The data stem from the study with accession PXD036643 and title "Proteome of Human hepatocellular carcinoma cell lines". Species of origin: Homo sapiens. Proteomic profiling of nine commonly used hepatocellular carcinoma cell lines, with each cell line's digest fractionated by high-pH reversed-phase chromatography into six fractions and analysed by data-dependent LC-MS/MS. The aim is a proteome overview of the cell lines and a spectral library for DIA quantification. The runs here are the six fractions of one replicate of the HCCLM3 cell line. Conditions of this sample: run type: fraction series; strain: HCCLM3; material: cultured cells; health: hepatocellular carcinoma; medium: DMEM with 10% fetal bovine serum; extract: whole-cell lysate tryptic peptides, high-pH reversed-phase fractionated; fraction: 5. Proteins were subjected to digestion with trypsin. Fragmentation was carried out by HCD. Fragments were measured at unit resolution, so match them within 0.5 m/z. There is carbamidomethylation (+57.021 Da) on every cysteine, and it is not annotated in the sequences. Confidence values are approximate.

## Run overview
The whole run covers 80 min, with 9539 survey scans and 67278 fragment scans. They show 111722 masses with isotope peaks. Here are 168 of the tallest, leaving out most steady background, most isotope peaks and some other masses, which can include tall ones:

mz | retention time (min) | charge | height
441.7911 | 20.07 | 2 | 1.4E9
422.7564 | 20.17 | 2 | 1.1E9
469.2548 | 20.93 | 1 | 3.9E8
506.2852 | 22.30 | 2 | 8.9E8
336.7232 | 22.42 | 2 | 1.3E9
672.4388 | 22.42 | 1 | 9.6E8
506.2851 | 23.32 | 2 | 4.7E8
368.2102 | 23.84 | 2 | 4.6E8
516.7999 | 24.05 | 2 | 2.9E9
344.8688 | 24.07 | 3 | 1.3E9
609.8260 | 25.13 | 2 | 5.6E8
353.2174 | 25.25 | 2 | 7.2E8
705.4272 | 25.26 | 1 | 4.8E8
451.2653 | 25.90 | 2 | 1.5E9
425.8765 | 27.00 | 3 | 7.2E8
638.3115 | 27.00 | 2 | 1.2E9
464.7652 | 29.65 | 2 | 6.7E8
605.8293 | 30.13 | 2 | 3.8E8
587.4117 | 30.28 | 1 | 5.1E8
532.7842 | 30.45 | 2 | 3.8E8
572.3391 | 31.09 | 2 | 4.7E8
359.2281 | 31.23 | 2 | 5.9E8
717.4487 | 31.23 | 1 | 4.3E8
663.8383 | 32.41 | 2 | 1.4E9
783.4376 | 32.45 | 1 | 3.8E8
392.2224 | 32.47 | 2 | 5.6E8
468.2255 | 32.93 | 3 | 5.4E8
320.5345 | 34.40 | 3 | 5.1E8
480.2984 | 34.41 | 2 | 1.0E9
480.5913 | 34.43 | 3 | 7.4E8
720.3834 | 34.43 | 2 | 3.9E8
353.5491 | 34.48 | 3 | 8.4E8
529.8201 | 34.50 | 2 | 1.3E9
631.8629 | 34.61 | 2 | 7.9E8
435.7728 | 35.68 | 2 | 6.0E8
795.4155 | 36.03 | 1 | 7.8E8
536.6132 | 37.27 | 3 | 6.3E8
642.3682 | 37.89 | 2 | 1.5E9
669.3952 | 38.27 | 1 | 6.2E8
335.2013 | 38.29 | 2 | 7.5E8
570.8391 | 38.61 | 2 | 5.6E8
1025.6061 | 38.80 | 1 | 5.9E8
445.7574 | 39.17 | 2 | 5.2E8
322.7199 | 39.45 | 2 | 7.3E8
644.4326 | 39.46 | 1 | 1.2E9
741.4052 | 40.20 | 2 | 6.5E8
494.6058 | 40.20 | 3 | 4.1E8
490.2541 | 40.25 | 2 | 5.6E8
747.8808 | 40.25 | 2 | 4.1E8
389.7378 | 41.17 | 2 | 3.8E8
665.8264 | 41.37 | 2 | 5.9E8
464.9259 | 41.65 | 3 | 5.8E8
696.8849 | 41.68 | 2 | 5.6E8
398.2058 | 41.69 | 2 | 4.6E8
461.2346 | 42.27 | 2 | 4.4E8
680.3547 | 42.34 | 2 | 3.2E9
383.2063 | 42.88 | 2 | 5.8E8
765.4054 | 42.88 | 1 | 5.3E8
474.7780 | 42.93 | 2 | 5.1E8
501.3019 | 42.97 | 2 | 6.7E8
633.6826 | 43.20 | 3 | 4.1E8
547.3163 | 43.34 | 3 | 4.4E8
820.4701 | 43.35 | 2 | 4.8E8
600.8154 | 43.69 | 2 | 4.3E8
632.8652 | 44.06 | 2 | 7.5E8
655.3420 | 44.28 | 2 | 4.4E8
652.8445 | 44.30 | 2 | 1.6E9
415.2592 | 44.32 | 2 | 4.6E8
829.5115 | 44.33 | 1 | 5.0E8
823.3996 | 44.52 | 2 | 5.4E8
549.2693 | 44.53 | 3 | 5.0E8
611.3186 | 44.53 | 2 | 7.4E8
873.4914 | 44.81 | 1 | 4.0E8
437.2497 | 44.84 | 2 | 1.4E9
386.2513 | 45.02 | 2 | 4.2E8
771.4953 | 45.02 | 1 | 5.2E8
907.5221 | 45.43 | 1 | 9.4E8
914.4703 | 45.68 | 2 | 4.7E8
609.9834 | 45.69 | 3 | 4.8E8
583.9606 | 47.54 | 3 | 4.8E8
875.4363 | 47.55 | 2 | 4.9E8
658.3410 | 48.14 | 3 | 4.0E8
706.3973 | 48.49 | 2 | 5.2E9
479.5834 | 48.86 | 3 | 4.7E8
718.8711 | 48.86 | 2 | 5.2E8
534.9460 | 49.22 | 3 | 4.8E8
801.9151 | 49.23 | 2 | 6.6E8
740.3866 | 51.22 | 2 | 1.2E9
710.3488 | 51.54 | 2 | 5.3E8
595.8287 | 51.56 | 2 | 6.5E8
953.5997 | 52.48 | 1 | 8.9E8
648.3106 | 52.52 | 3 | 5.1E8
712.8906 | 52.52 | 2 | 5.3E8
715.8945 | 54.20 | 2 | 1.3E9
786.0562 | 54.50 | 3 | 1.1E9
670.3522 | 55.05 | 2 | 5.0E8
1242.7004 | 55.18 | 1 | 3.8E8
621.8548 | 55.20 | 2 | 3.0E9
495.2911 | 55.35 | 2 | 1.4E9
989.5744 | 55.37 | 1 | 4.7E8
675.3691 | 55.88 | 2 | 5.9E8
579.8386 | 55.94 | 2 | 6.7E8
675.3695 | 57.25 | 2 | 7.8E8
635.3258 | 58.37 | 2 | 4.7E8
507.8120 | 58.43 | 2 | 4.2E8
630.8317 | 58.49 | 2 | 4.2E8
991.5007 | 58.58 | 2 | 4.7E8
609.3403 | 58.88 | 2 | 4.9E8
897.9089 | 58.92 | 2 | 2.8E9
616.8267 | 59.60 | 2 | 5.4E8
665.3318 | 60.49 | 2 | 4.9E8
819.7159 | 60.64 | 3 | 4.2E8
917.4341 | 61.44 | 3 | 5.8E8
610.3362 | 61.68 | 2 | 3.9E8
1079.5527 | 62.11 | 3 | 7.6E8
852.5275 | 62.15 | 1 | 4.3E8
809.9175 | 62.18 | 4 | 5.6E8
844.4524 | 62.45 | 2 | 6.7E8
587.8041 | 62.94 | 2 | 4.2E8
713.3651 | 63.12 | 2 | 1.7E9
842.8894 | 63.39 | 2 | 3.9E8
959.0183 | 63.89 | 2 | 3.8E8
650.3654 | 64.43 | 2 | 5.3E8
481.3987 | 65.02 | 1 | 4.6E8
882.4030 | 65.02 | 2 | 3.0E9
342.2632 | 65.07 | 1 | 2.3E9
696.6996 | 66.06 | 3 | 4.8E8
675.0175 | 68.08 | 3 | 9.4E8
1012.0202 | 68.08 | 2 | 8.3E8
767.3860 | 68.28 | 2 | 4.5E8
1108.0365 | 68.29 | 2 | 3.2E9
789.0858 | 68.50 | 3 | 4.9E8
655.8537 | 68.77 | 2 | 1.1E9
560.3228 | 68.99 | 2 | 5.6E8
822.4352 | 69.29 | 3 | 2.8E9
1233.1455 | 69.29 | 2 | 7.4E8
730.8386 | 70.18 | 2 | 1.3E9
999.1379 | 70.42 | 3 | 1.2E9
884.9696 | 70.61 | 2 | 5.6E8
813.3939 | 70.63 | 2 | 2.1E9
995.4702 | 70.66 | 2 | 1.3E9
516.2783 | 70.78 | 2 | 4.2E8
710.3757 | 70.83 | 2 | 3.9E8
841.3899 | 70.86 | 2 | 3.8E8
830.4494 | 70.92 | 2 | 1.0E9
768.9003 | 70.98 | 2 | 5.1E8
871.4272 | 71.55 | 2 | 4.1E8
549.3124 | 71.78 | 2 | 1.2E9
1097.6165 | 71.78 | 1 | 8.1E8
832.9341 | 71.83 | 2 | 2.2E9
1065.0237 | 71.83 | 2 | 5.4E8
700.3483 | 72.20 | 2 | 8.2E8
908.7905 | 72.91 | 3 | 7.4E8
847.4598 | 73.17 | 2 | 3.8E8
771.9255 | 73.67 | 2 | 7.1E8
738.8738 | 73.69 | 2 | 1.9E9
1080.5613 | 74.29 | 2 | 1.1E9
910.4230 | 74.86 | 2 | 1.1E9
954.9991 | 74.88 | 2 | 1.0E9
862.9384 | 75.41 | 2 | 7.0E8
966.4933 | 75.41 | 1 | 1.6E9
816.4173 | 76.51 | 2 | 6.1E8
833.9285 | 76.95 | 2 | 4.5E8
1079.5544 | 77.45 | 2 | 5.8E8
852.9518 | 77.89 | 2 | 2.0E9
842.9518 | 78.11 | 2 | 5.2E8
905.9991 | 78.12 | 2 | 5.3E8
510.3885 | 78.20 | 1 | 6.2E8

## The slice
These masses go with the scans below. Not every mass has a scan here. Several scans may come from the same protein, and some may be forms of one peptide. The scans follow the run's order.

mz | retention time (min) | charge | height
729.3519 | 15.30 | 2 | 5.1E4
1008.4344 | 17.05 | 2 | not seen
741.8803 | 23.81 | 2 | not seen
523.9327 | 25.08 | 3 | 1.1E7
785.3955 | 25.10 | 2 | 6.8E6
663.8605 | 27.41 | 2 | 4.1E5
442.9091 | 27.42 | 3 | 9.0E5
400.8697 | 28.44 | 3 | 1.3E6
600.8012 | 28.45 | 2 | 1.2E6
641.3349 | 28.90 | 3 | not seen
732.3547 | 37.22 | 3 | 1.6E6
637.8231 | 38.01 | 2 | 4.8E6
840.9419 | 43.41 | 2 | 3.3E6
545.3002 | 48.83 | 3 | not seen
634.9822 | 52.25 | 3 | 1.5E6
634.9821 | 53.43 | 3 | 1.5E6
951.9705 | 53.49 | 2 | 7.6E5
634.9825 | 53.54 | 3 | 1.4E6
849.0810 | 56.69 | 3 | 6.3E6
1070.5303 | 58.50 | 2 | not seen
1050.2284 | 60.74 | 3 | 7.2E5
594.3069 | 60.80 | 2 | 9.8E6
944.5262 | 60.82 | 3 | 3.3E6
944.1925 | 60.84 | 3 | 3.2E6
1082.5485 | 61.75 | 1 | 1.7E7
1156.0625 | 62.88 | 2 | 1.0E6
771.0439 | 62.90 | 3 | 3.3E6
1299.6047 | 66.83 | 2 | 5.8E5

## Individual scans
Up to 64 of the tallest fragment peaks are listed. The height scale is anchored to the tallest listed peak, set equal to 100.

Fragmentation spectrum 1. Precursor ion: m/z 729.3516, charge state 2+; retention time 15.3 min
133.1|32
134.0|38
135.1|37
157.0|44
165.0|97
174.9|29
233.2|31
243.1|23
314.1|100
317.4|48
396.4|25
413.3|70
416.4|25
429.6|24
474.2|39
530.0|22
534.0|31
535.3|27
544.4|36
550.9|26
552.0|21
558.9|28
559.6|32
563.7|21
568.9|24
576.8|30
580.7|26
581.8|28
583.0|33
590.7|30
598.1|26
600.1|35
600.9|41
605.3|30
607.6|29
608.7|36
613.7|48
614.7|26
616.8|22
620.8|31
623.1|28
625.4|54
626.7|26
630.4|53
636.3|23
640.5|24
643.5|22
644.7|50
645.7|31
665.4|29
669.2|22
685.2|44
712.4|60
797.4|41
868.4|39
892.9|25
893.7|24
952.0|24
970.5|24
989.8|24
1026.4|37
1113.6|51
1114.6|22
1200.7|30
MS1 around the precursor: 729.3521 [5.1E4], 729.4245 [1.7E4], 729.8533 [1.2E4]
Matches:
  ASVSSSAAVEHEQR	75%
Fragment assignments: 157.0: y1-H2O, 600.9: y11++, 797.4: y6, 868.4: y7, 1026.4: y9, 1113.6: y10, 1114.6: y10 isotope, 1200.7: y11

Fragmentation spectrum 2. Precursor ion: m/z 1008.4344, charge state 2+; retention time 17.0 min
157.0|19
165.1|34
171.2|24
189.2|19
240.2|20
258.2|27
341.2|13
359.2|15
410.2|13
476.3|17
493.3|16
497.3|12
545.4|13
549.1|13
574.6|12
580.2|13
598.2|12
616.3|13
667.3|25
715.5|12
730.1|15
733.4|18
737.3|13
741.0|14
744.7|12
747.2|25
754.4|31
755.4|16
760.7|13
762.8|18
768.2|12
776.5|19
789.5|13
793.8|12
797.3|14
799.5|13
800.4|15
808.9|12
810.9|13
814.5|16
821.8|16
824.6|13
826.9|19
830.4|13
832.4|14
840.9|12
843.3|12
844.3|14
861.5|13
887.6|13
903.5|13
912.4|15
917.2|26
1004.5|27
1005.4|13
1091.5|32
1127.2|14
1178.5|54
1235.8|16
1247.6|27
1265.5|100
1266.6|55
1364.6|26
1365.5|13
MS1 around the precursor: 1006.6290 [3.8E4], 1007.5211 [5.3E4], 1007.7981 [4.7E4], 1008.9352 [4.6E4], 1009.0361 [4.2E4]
Matches:
  TSSTSSTVSSSSYSSSSGSSR	99%
Fragment assignments: 171.2: b2-H2O, 189.2: b2, 258.2: b3-H2O, 359.2: b4-H2O, 493.3: y5, 580.2: y6, 667.3: y7, 733.4: b8-H2O, 737.3: y8-NH3, 754.4: y8, 755.4: y8 isotope, 1004.5: y10, 1005.4: y10 isotope, 1091.5: y11, 1178.5: y12, 1265.5: y13, 1266.6: y13 isotope, 1364.6: y14, 1365.5: y14 isotope

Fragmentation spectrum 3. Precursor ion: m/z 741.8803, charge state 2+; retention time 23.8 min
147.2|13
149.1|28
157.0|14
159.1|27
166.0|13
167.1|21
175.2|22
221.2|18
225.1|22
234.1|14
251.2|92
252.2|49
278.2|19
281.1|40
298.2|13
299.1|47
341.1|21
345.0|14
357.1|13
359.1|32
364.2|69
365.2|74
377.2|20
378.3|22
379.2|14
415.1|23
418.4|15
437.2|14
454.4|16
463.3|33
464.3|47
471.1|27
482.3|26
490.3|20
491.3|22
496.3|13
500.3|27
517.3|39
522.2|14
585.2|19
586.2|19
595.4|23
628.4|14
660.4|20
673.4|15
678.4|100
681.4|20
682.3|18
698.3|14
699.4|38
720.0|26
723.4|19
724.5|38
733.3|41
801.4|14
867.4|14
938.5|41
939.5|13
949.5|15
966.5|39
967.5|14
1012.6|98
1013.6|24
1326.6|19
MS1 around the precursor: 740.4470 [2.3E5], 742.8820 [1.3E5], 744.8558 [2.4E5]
Matches:
  WQRPNQGVPSTGR	99%
Fragment assignments: 157.0: y1-H2O, 175.2: y1, 298.2: b2-NH3, 454.4: b3-NH3, 471.1: b3, 500.3: y5-NH3, 517.3: y5, 673.4: y7, 733.3: precursor-H2O++, 801.4: y8, 867.4: b7, 949.5: b8-NH3, 966.5: b8, 967.5: b8 isotope, 1012.6: y10, 1013.6: y10 isotope

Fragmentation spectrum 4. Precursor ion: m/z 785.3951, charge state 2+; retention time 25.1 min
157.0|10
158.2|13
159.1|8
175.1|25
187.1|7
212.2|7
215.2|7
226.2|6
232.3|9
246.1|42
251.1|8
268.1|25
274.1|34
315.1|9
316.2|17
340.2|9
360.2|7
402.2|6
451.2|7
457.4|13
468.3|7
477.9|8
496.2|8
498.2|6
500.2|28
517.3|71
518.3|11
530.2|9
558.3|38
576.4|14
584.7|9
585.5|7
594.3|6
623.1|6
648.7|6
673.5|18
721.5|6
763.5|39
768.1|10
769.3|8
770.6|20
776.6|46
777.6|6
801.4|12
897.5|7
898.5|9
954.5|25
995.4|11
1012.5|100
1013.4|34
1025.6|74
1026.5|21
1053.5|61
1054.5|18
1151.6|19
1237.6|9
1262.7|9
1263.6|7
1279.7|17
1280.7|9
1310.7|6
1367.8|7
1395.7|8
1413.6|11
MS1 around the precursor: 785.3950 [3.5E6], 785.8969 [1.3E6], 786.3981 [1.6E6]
Against scan 3, this peptide measures about 87.03 Da heavier. The peaks in common include scan 3's y1, y5, y7, y8 and y10. Moved by the same mass: that scan's b3 to 558.3 (b4 here), b7 to 954.5 (b8 here), b8 to 1053.5 (b9 here).
Matches:
  SWQRPNQGVPSTGR	99%
Fragment assignments: 157.0: y1-H2O, 158.2: y1-NH3, 159.1: imm. W, 175.1: y1, 215.2: y2-NH3, 232.3: y2, 246.1: a2, 274.1: b2, 315.1: y3-H2O, 316.2: y3-NH3, 402.2: b3, 477.9: b8++, 500.2: y5-NH3, 517.3: y5, 518.3: y5 isotope, 530.2: a4, 558.3: b4, 648.7: y12++, 673.5: y7, 776.6: precursor-H2O++, 801.4: y8, 898.5: y9-NH3, 954.5: b8, 995.4: y10-NH3, 1012.5: y10, 1013.4: y10 isotope, 1025.6: a9, 1053.5: b9, 1054.5: b9 isotope, 1151.6: y11-NH3, 1237.6: b11, 1279.7: y12-NH3, 1280.7: y12-NH3 isotope, 1310.7: a12, 1367.8: a13, 1395.7: b13

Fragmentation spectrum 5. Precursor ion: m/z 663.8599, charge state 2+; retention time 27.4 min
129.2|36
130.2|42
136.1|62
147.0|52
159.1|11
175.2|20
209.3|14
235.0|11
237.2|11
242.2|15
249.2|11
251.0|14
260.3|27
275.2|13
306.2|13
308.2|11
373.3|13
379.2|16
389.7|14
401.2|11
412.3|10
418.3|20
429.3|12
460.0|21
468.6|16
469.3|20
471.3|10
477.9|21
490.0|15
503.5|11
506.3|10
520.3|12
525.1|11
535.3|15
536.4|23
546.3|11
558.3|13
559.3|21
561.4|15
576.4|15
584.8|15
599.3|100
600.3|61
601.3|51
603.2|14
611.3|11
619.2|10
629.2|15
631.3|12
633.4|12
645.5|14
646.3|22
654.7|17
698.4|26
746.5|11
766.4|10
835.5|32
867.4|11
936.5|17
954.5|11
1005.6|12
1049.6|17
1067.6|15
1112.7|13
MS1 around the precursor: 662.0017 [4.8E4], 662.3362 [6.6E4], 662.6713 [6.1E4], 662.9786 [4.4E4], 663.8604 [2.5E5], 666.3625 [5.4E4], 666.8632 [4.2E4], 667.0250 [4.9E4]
Matches:
  ASYGLHHTSLLK	99%
Fragment assignments: 129.2: y1-H2O, 136.1: imm. Y, 147.0: y1, 159.1: b2, 242.2: y2-H2O, 260.3: y2, 373.3: y3, 379.2: b4, 418.3: y7++, 503.5: y9++, 561.4: y5, 611.3: b6-H2O, 654.7: precursor-H2O++, 698.4: y6, 766.4: b7, 835.5: y7, 867.4: b8, 936.5: b9-H2O, 954.5: b9, 1005.6: y9, 1049.6: b10-H2O, 1067.6: b10

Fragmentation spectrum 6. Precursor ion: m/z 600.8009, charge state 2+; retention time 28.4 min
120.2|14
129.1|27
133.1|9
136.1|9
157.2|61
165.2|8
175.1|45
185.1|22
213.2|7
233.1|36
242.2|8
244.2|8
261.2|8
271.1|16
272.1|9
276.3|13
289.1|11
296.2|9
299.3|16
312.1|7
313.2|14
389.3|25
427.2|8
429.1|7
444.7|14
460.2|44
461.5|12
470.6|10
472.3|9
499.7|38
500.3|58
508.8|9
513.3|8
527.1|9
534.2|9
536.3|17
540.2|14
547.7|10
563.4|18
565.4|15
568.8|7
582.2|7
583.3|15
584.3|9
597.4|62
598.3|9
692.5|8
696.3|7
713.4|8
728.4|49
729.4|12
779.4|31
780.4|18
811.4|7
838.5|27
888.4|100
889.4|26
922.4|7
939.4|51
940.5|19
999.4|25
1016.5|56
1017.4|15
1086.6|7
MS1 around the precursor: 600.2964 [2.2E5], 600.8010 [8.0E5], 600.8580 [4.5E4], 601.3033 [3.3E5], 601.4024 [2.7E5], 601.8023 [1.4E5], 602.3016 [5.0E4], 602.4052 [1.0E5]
Matches:
  ALQCMHALTR	99%
Fragment assignments: 157.2: a2, 175.1: y1, 185.1: b2, 276.3: y2, 296.2: b3-NH3, 299.3: y5++, 313.2: b3, 389.3: y3, 444.7: y7++, 460.2: y4, 508.8: y8++, 565.4: y9++, 597.4: y5, 598.3: y5 isotope, 728.4: y6, 729.4: y6 isotope, 888.4: y7, 889.4: y7 isotope, 999.4: y8-NH3, 1016.5: y8, 1017.4: y8 isotope

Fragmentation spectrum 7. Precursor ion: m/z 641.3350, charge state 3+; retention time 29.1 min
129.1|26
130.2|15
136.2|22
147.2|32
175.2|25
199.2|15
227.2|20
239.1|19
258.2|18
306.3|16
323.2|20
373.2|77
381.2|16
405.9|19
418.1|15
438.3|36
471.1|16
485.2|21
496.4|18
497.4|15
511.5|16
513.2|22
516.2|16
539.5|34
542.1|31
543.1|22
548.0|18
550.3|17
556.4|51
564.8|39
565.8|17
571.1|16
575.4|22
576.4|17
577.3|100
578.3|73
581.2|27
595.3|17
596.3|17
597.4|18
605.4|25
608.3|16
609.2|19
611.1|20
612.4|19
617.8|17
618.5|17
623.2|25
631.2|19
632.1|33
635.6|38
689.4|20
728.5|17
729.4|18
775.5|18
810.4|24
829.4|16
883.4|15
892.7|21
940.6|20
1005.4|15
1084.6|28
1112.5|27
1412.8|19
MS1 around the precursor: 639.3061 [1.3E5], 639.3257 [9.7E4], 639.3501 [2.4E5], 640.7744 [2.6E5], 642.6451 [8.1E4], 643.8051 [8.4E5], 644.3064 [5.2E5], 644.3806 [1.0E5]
Matches:
  HTQIRPTMFPPKDPEK	99%
Fragment assignments: 129.1: y1-H2O, 147.2: y1, 239.1: b2, 258.2: y2-H2O, 373.2: y3, 405.9: y7++, 595.3: y10++, 605.4: b10++, 635.6: precursor-H2O+++, 775.5: b13++, 810.4: y7, 1112.5: b9

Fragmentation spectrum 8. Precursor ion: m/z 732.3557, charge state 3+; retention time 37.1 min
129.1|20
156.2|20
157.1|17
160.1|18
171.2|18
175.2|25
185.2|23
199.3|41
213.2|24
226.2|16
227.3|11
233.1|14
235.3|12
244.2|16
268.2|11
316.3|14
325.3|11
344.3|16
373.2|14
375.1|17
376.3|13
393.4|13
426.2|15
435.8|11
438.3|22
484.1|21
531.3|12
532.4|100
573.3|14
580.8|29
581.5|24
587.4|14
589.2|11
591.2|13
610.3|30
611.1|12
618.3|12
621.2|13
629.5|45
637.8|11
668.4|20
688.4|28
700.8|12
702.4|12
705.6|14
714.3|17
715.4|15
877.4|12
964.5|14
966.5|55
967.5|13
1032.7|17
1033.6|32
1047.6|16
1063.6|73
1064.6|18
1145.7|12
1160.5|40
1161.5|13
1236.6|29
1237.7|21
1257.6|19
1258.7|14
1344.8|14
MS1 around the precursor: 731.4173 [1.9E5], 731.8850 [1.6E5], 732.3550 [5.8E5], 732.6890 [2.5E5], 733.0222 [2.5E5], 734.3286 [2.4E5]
Matches:
  MTPTSSFVSPPPPTASPHSNR	99%
Fragment assignments: 175.2: y1, 233.1: b2, 531.3: y15+++, 532.4: y10++, 580.8: y11++, 589.2: y17+++, 610.3: y5, 629.5: y12++, 714.3: b14++, 966.5: y9, 967.5: y9 isotope, 1032.7: y20++, 1063.6: y10, 1064.6: y10 isotope, 1160.5: y11, 1161.5: y11 isotope, 1257.6: y12, 1258.7: y12 isotope, 1344.8: y13

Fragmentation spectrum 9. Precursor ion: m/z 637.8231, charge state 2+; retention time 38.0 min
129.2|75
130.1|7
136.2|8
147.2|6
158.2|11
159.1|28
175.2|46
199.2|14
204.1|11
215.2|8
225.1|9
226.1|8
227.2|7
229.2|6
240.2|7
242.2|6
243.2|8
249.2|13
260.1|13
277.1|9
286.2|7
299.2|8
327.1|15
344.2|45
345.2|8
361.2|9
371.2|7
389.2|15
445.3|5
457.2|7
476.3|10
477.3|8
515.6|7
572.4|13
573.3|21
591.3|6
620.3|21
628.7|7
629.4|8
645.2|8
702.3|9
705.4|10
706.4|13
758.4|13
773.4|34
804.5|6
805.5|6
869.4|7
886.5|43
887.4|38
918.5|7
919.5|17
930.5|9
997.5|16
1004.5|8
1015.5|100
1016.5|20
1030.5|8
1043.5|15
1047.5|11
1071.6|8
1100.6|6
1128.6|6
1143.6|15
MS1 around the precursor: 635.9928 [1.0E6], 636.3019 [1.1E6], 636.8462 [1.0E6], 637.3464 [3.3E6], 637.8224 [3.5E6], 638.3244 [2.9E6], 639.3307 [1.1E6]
Matches:
  MKEIAEAYLGK, carrying a sodium ion in place of a proton (+21.982 Da) at an undetermined site	90%
Fragment assignments: 129.2: y1-H2O, 136.2: imm. Y, 147.2: y1, 204.1: y2, 242.2: b2-H2O, 243.2: b2-NH3, 260.1: b2, 299.2: y3-H2O, 361.2: a3, 371.2: b3-H2O, 389.2: b3, 572.4: y10++, 573.3: b5, 702.3: y6, 706.4: b6-H2O, 773.4: y7, 869.4: y8-NH3, 886.5: y8, 997.5: y9-H2O, 1015.5: y9, 1016.5: y9 isotope, 1043.5: a9, 1071.6: b9, 1100.6: a10, 1128.6: b10, 1143.6: y10

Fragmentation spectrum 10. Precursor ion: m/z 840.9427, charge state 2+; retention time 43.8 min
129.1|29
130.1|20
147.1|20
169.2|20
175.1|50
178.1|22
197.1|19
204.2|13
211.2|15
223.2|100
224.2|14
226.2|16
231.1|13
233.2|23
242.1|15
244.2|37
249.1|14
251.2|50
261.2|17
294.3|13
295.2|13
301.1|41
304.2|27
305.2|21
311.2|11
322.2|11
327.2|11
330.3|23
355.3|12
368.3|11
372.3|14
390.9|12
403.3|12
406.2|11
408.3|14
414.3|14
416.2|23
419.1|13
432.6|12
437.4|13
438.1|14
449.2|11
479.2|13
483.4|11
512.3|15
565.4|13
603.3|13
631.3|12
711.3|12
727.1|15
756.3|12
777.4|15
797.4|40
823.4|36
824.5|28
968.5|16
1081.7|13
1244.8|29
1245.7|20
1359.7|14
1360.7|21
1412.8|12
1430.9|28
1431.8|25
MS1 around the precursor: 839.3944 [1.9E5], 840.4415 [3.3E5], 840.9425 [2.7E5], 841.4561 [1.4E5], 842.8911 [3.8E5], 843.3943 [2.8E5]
Matches:
  HIAN(+0.98)YISGIQTIGHR	99%
Fragment assignments: 175.1: y1, 223.2: a2, 233.2: b2-H2O, 251.2: b2, 294.3: a3 or y2-H2O, 304.2: b3-H2O, 322.2: b3, 437.4: b4, 565.4: y5-H2O, 711.3: y6, 968.5: y9, 1081.7: y10, 1244.8: y11, 1245.7: y11 isotope, 1359.7: y12, 1412.8: y13-H2O, 1430.9: y13, 1431.8: y13 isotope

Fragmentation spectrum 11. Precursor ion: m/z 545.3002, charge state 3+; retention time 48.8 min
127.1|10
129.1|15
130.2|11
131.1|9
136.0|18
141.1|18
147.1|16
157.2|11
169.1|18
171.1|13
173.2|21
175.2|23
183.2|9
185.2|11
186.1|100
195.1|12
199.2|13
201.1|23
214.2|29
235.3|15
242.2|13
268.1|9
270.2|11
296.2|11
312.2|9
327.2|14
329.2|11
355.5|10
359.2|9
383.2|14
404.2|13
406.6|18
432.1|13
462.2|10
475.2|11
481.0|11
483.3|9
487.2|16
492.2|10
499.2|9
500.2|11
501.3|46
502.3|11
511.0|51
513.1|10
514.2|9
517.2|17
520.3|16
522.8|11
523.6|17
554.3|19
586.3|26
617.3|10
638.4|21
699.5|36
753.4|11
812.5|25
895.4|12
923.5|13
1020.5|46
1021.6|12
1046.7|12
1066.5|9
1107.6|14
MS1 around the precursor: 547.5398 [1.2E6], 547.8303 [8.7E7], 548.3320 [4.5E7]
Matches:
  NVLSLSPGIDHPGSLK	99%
Fragment assignments: 129.1: y1-H2O, 147.1: y1, 186.1: a2, 214.2: b2, 242.2: y2-H2O, 327.2: b3, 404.2: y4, 462.2: y9++, 483.3: y5-H2O, 501.3: y5, 502.3: y5 isotope, 511.0: y10++, 554.3: y11++, 586.3: a6, 638.4: y6, 753.4: y7, 923.5: y9, 1020.5: y10, 1021.6: y10 isotope, 1107.6: y11

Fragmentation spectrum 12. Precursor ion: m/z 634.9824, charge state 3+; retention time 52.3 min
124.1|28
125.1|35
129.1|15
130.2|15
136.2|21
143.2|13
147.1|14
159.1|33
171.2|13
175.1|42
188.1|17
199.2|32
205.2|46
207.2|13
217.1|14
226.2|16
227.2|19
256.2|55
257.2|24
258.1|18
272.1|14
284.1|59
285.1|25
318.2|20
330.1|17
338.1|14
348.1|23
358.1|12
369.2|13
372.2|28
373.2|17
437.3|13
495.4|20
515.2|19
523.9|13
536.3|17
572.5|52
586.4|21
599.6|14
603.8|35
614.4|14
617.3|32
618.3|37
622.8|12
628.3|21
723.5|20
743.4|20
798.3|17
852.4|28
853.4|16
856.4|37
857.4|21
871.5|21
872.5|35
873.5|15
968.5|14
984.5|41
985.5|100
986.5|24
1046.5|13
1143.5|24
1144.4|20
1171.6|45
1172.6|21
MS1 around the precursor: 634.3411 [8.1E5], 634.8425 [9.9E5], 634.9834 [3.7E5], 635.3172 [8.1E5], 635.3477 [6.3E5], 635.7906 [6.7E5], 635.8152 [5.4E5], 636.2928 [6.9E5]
Matches:
  GM(+15.99)LIIDTPGHESFSNLR	99%
Fragment assignments: 175.1: y1, 205.2: b2, 318.2: b3, 495.4: y8++, 523.9: y9++, 572.5: y10++, 622.8: y11++, 723.5: y6, 852.4: y7, 853.4: y7 isotope, 1046.5: y9, 1143.5: y10, 1144.4: y10 isotope

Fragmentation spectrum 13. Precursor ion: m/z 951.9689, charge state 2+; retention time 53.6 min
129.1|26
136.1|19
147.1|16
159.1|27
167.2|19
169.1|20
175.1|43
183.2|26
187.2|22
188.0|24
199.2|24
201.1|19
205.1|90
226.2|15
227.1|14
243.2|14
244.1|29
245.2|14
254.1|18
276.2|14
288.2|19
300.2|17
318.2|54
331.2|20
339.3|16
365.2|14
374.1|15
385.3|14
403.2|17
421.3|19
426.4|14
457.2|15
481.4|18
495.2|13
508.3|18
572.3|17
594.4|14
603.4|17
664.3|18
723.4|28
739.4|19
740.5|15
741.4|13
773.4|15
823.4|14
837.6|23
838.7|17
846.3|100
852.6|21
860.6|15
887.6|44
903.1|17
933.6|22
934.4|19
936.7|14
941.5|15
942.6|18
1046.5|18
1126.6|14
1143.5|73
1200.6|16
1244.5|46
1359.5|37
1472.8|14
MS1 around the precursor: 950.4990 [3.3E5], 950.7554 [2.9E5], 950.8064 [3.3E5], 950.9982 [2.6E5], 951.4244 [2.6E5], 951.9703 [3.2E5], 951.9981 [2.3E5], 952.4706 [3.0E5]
Same neutral mass as scan 12, at another charge. Shared peaks include scan 12's b3, y1, y6, y7, y8++, y9, y10 and y10++.
Matches:
  GM(+15.99)LIIDTPGHESFSNLR	99%
Fragment assignments: 175.1: y1, 187.2: b2-H2O, 205.1: b2, 288.2: y2, 300.2: b3-H2O, 318.2: b3, 385.3: y3-NH3, 403.2: a4, 495.2: y8++, 572.3: y10++, 723.4: y6, 852.6: y7, 1046.5: y9, 1143.5: y10, 1244.5: y11, 1359.5: y12, 1472.8: y13

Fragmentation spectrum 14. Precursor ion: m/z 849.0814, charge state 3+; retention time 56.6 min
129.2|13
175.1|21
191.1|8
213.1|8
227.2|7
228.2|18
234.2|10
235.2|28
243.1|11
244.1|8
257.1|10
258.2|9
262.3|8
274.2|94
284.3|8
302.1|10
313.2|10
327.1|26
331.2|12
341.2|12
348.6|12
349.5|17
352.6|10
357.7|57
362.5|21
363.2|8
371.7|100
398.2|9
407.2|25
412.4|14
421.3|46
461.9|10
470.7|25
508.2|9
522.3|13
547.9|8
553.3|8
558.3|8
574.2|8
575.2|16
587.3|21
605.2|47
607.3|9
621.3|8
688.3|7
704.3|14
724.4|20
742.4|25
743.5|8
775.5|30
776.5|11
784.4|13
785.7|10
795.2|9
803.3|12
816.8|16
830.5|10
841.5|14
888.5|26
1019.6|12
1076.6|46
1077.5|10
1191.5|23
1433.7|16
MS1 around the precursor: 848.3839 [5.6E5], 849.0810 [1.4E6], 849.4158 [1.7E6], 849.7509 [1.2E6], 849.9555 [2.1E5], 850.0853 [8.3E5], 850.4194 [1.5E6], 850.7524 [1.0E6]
Matches:
  HPNQQHVVATGGQDGMLSIWDVR	99%
Fragment assignments: 175.1: y1, 235.2: b2, 257.1: y2-NH3, 274.2: y2, 331.2: b3-H2O, 371.7: b6++, 421.3: b7++, 470.7: b8++, 553.3: b16+++, 558.3: y4-NH3, 575.2: y4, 587.3: b5-H2O, 605.2: b5, 688.3: y5, 724.4: b6-H2O, 742.4: b6, 743.5: b6 isotope, 775.5: y6, 776.5: y6 isotope, 803.3: y15++, 841.5: b7, 888.5: y7, 1019.6: y8, 1076.6: y9, 1077.5: y9 isotope, 1191.5: y10, 1433.7: y13

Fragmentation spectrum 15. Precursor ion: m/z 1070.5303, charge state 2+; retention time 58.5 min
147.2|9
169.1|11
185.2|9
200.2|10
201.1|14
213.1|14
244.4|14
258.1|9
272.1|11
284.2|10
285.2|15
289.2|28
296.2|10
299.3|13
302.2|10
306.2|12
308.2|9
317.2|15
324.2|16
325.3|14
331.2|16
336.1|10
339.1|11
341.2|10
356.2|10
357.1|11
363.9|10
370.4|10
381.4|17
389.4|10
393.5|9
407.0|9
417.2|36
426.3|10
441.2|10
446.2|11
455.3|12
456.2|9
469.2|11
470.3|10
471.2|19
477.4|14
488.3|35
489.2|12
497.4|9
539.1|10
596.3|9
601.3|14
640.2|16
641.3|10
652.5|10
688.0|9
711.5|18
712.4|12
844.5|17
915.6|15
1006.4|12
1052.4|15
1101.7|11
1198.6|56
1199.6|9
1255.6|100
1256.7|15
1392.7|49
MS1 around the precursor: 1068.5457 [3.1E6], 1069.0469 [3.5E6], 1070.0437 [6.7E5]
Matches:
  CQQALFHGPGEALALTEAAR	99%
Fragment assignments: 272.1: b2-NH3, 289.2: b2, 299.3: y3-H2O, 317.2: y3, 417.2: b3, 446.2: y4, 471.2: b4-NH3, 488.3: b4, 489.2: b4 isotope, 601.3: b5, 844.5: y8, 915.6: y9, 1101.7: y11, 1198.6: y12, 1199.6: y12 isotope, 1255.6: y13, 1256.7: y13 isotope, 1392.7: y14

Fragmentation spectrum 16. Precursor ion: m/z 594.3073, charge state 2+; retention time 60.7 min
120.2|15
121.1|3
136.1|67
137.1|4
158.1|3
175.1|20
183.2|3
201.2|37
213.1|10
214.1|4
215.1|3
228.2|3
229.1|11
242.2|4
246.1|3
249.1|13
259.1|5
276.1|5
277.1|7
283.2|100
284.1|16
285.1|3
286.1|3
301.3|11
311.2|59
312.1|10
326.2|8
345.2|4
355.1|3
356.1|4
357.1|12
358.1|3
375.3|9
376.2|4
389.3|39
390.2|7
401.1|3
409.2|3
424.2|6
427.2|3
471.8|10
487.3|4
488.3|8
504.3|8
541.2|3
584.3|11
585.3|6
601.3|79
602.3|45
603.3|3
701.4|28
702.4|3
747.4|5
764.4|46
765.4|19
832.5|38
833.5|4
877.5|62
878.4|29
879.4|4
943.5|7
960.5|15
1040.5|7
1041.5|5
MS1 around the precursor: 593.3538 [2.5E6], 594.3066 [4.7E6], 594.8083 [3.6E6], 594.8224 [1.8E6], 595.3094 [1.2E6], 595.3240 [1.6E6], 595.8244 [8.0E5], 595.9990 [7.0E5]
Matches:
  FYLYPDITR	99%
Fragment assignments: 136.1: imm. Y, 158.1: y1-NH3, 175.1: y1, 259.1: y2-NH3, 276.1: y2, 283.2: a2, 301.3: y5++, 311.2: b2, 389.3: y3, 390.2: y3 isotope, 424.2: b3, 487.3: y4-NH3, 504.3: y4, 584.3: y5-NH3, 601.3: y5, 747.4: y6-NH3, 764.4: y6, 765.4: y6 isotope, 877.5: y7, 878.4: y7 isotope, 1040.5: y8, 1041.5: y8 isotope

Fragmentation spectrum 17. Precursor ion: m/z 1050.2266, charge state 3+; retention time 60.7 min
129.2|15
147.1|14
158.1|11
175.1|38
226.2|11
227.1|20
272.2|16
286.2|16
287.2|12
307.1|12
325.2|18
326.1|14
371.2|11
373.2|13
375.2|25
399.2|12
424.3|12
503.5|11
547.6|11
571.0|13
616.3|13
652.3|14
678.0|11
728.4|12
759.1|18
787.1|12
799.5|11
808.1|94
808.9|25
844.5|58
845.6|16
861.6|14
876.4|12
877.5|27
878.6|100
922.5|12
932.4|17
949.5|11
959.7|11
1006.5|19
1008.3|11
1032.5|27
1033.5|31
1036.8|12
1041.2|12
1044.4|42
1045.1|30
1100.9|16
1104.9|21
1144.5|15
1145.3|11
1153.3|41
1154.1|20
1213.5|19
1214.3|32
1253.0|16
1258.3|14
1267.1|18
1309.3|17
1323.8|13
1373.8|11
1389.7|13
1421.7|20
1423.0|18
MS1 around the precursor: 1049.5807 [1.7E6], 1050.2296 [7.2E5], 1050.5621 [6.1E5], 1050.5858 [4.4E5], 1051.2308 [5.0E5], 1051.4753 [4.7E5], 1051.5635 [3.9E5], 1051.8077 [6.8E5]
Matches:
  KPEVLRPETPRPVDIGSGGFGDVGALESLR	90%
Fragment assignments: 158.1: y1-NH3, 175.1: y1, 226.2: b2, 373.2: y7++, 375.2: y3, 652.3: b11++, 728.4: y7-NH3 or y22-H2O+++, 808.1: b14++, 844.5: y8, 845.6: y8 isotope, 861.6: y25+++, 932.4: y27+++ or b8-NH3, 949.5: b8, 959.7: y9, 1032.5: b9-H2O, 1033.5: b9-NH3, 1041.2: y21-H2O++, 1044.4: precursor-H2O+++, 1100.9: y22++, 1153.3: b22++, 1213.5: y24++, 1267.1: b25++, 1421.7: y15

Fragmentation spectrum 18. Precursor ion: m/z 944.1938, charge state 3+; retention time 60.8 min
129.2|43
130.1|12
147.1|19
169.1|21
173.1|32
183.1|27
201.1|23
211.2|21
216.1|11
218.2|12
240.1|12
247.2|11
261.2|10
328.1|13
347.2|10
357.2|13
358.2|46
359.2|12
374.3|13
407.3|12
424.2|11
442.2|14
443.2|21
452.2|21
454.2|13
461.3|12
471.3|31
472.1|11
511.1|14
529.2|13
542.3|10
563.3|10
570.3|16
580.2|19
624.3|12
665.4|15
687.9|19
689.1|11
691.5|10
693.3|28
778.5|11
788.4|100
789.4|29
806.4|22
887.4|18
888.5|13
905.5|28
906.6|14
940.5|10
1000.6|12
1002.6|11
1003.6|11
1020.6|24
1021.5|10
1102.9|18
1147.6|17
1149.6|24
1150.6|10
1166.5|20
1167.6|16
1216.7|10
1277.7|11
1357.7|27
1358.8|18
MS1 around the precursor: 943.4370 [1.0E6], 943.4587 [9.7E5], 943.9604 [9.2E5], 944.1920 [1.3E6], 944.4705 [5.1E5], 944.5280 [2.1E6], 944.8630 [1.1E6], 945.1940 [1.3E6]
Matches:
  KGEHQILVDEKPVPIFLVPTENSIK	99%
Fragment assignments: 129.2: y1-H2O, 147.1: y1, 169.1: b2-NH3, 347.2: y3, 424.2: a4, 443.2: y4-H2O, 452.2: b4, 461.3: y4, 580.2: b5, 665.4: a6, 687.9: b12++, 693.3: b6, 788.4: y7, 806.4: b7, 887.4: y8, 905.5: b8, 906.6: b8 isotope, 1000.6: y9, 1002.6: b9-H2O, 1020.6: b9, 1021.5: b9 isotope, 1147.6: y10, 1149.6: b10, 1150.6: b10 isotope, 1357.7: y12, 1358.8: y12 isotope

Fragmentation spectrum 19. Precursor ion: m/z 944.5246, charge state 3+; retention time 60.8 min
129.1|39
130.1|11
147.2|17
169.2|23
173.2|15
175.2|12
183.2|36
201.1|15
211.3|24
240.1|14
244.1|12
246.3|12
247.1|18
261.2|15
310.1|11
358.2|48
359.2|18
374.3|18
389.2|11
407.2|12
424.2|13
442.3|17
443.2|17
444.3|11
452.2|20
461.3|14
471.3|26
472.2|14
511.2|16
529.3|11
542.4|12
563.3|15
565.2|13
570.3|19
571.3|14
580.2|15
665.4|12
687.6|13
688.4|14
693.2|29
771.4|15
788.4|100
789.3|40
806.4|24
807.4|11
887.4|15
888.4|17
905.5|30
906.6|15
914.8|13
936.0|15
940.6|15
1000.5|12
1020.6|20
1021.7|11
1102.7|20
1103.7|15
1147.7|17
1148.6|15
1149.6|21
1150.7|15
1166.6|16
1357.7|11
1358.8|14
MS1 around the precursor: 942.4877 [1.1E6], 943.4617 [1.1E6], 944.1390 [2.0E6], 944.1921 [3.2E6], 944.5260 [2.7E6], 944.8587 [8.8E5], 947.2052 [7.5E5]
Matches:
  KGEHQILVDEKPVPIFLVPTENSIK with an M+1 precursor	99%
Fragment assignments: 129.1: y1-H2O, 147.2: y1, 424.2: a4, 452.2: b4, 461.3: y4, 563.3: b5-NH3, 580.2: b5, 693.2: b6, 771.4: y7-NH3, 788.4: y7, 789.3: y7 isotope, 806.4: b7, 807.4: b7 isotope, 887.4: y8, 888.4: b8-NH3, 905.5: b8, 906.6: b8 isotope, 1000.5: y9, 1020.6: b9, 1021.7: b9 isotope, 1147.7: y10, 1149.6: b10, 1150.7: b10 isotope, 1357.7: y12

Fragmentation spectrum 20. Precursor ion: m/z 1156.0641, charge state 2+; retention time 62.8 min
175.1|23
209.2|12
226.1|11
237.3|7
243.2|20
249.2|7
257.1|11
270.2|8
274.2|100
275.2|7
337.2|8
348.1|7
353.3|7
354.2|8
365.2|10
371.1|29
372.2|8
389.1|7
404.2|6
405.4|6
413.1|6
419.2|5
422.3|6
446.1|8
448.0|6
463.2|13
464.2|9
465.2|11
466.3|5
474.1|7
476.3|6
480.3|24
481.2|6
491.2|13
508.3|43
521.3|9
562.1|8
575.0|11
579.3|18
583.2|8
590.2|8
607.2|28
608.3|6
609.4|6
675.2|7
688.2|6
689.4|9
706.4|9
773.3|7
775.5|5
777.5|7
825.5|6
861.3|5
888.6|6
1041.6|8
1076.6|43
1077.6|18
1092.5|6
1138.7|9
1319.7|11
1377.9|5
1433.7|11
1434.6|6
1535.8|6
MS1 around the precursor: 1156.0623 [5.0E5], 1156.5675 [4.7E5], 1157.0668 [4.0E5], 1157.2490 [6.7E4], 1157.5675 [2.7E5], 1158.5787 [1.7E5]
Compared with scan 14, the neutral mass is about 234.11 Da lighter. Recurring here: scan 14's y1, y2, y6, y7, y9 and y13. Shifted by that mass: scan 14's b5 to 371.1 (b3 here), b6 to 508.3 (b4 here), b7 to 607.2 (b5 here).
Matches:
  NQQHVVATGGQDGMLSIWDVR	99%
Fragment assignments: 175.1: y1, 226.1: b2-NH3, 243.2: b2, 257.1: y2-NH3, 274.2: y2, 353.3: b3-H2O, 354.2: b3-NH3, 371.1: b3, 389.1: y3, 480.3: a4, 491.2: b4-NH3, 508.3: b4, 579.3: a5, 590.2: b5-NH3, 607.2: b5, 608.3: b5 isotope, 689.4: b6-NH3, 706.4: b6, 775.5: y6, 777.5: b7, 861.3: b8-NH3, 888.6: y7, 1076.6: y9, 1077.6: y9 isotope, 1092.5: a11, 1319.7: y11, 1433.7: y13, 1434.6: y13 isotope

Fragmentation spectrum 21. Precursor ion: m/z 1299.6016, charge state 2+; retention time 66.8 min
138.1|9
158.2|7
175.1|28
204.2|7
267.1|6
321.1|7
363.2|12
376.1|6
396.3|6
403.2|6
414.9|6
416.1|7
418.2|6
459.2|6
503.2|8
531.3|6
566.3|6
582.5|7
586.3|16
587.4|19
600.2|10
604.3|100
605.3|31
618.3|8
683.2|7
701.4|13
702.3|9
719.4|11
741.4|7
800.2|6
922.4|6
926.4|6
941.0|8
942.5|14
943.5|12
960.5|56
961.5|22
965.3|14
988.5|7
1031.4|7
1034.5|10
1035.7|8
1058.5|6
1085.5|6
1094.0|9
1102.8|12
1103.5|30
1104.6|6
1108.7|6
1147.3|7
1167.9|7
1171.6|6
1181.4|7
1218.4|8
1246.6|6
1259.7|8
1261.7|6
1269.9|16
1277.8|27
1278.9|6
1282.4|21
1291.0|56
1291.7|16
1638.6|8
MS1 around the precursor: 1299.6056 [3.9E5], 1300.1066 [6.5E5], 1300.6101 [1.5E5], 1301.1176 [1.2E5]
Matches: no confident match

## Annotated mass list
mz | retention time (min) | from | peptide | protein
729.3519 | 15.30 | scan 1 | ASVSSSAAVEHEQR (uncertain) | IRF2BP2, if the peptide is right
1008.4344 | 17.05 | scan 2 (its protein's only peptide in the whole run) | TSSTSSTVSSSSYSSSSGSSR | PNISR (rests on one peptide)
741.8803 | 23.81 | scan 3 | WQRPNQGVPSTGR | PDLIM5
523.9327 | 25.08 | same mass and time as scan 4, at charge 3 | SWQRPNQGVPSTGR | PDLIM5
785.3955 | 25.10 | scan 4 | SWQRPNQGVPSTGR | PDLIM5
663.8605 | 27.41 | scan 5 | ASYGLHHTSLLK | SMPD4
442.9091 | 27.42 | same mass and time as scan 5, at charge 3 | ASYGLHHTSLLK | SMPD4
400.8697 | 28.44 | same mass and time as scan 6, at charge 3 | ALQCMHALTR | MMS19
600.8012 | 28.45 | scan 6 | ALQCMHALTR | MMS19
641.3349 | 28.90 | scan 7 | HTQIRPTMFPPKDPEK | NSUN2
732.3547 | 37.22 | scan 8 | MTPTSSFVSPPPPTASPHSNR | IRF2BP2
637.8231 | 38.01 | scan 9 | MKEIAEAYLGK with a sodium ion in place of a proton (+21.982 Da); the site is not settled | HSPA8
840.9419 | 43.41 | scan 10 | HIAN(+0.98)YISGIQTIGHR | SF3B3
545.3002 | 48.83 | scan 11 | NVLSLSPGIDHPGSLK | SLC6A6
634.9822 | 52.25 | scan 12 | GM(+15.99)LIIDTPGHESFSNLR | EIF5B
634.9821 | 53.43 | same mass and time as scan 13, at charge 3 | GM(+15.99)LIIDTPGHESFSNLR | EIF5B
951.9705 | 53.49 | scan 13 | GM(+15.99)LIIDTPGHESFSNLR | EIF5B
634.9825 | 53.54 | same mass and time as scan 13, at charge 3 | GM(+15.99)LIIDTPGHESFSNLR | EIF5B
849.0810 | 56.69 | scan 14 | HPNQQHVVATGGQDGMLSIWDVR | NUP43
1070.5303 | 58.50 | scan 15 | CQQALFHGPGEALALTEAAR | F8A1
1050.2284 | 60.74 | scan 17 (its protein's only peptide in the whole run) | KPEVLRPETPRPVDIGSGGFGDVGALESLR | CASP9 (rests on one peptide)
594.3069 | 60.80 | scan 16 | FYLYPDITR | SLC6A6
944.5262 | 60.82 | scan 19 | KGEHQILVDEKPVPIFLVPTENSIK with an M+1 precursor | DTX3L
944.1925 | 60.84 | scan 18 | KGEHQILVDEKPVPIFLVPTENSIK | DTX3L
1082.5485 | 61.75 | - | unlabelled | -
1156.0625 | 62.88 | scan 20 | NQQHVVATGGQDGMLSIWDVR | NUP43
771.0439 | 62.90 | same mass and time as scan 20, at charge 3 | NQQHVVATGGQDGMLSIWDVR | NUP43
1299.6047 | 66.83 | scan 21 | unlabelled | -

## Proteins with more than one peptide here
- Scans 3 and 4: 2 peptides of PDZ and LIM domain protein 5 (PDLIM5, Q96HC4). These scans cover residues 362-375 of its 596 residues.
- Scans 11 and 16: 2 peptides of Sodium- and chloride-dependent taurine transporter (SLC6A6, P31641). These scans cover residues 202-217 and 276-284 of its 620 residues.
- Scans 14 and 20: 2 peptides of Nucleoporin Nup43 (NUP43, Q8NFH3). These scans cover residues 226-248 of its 380 residues.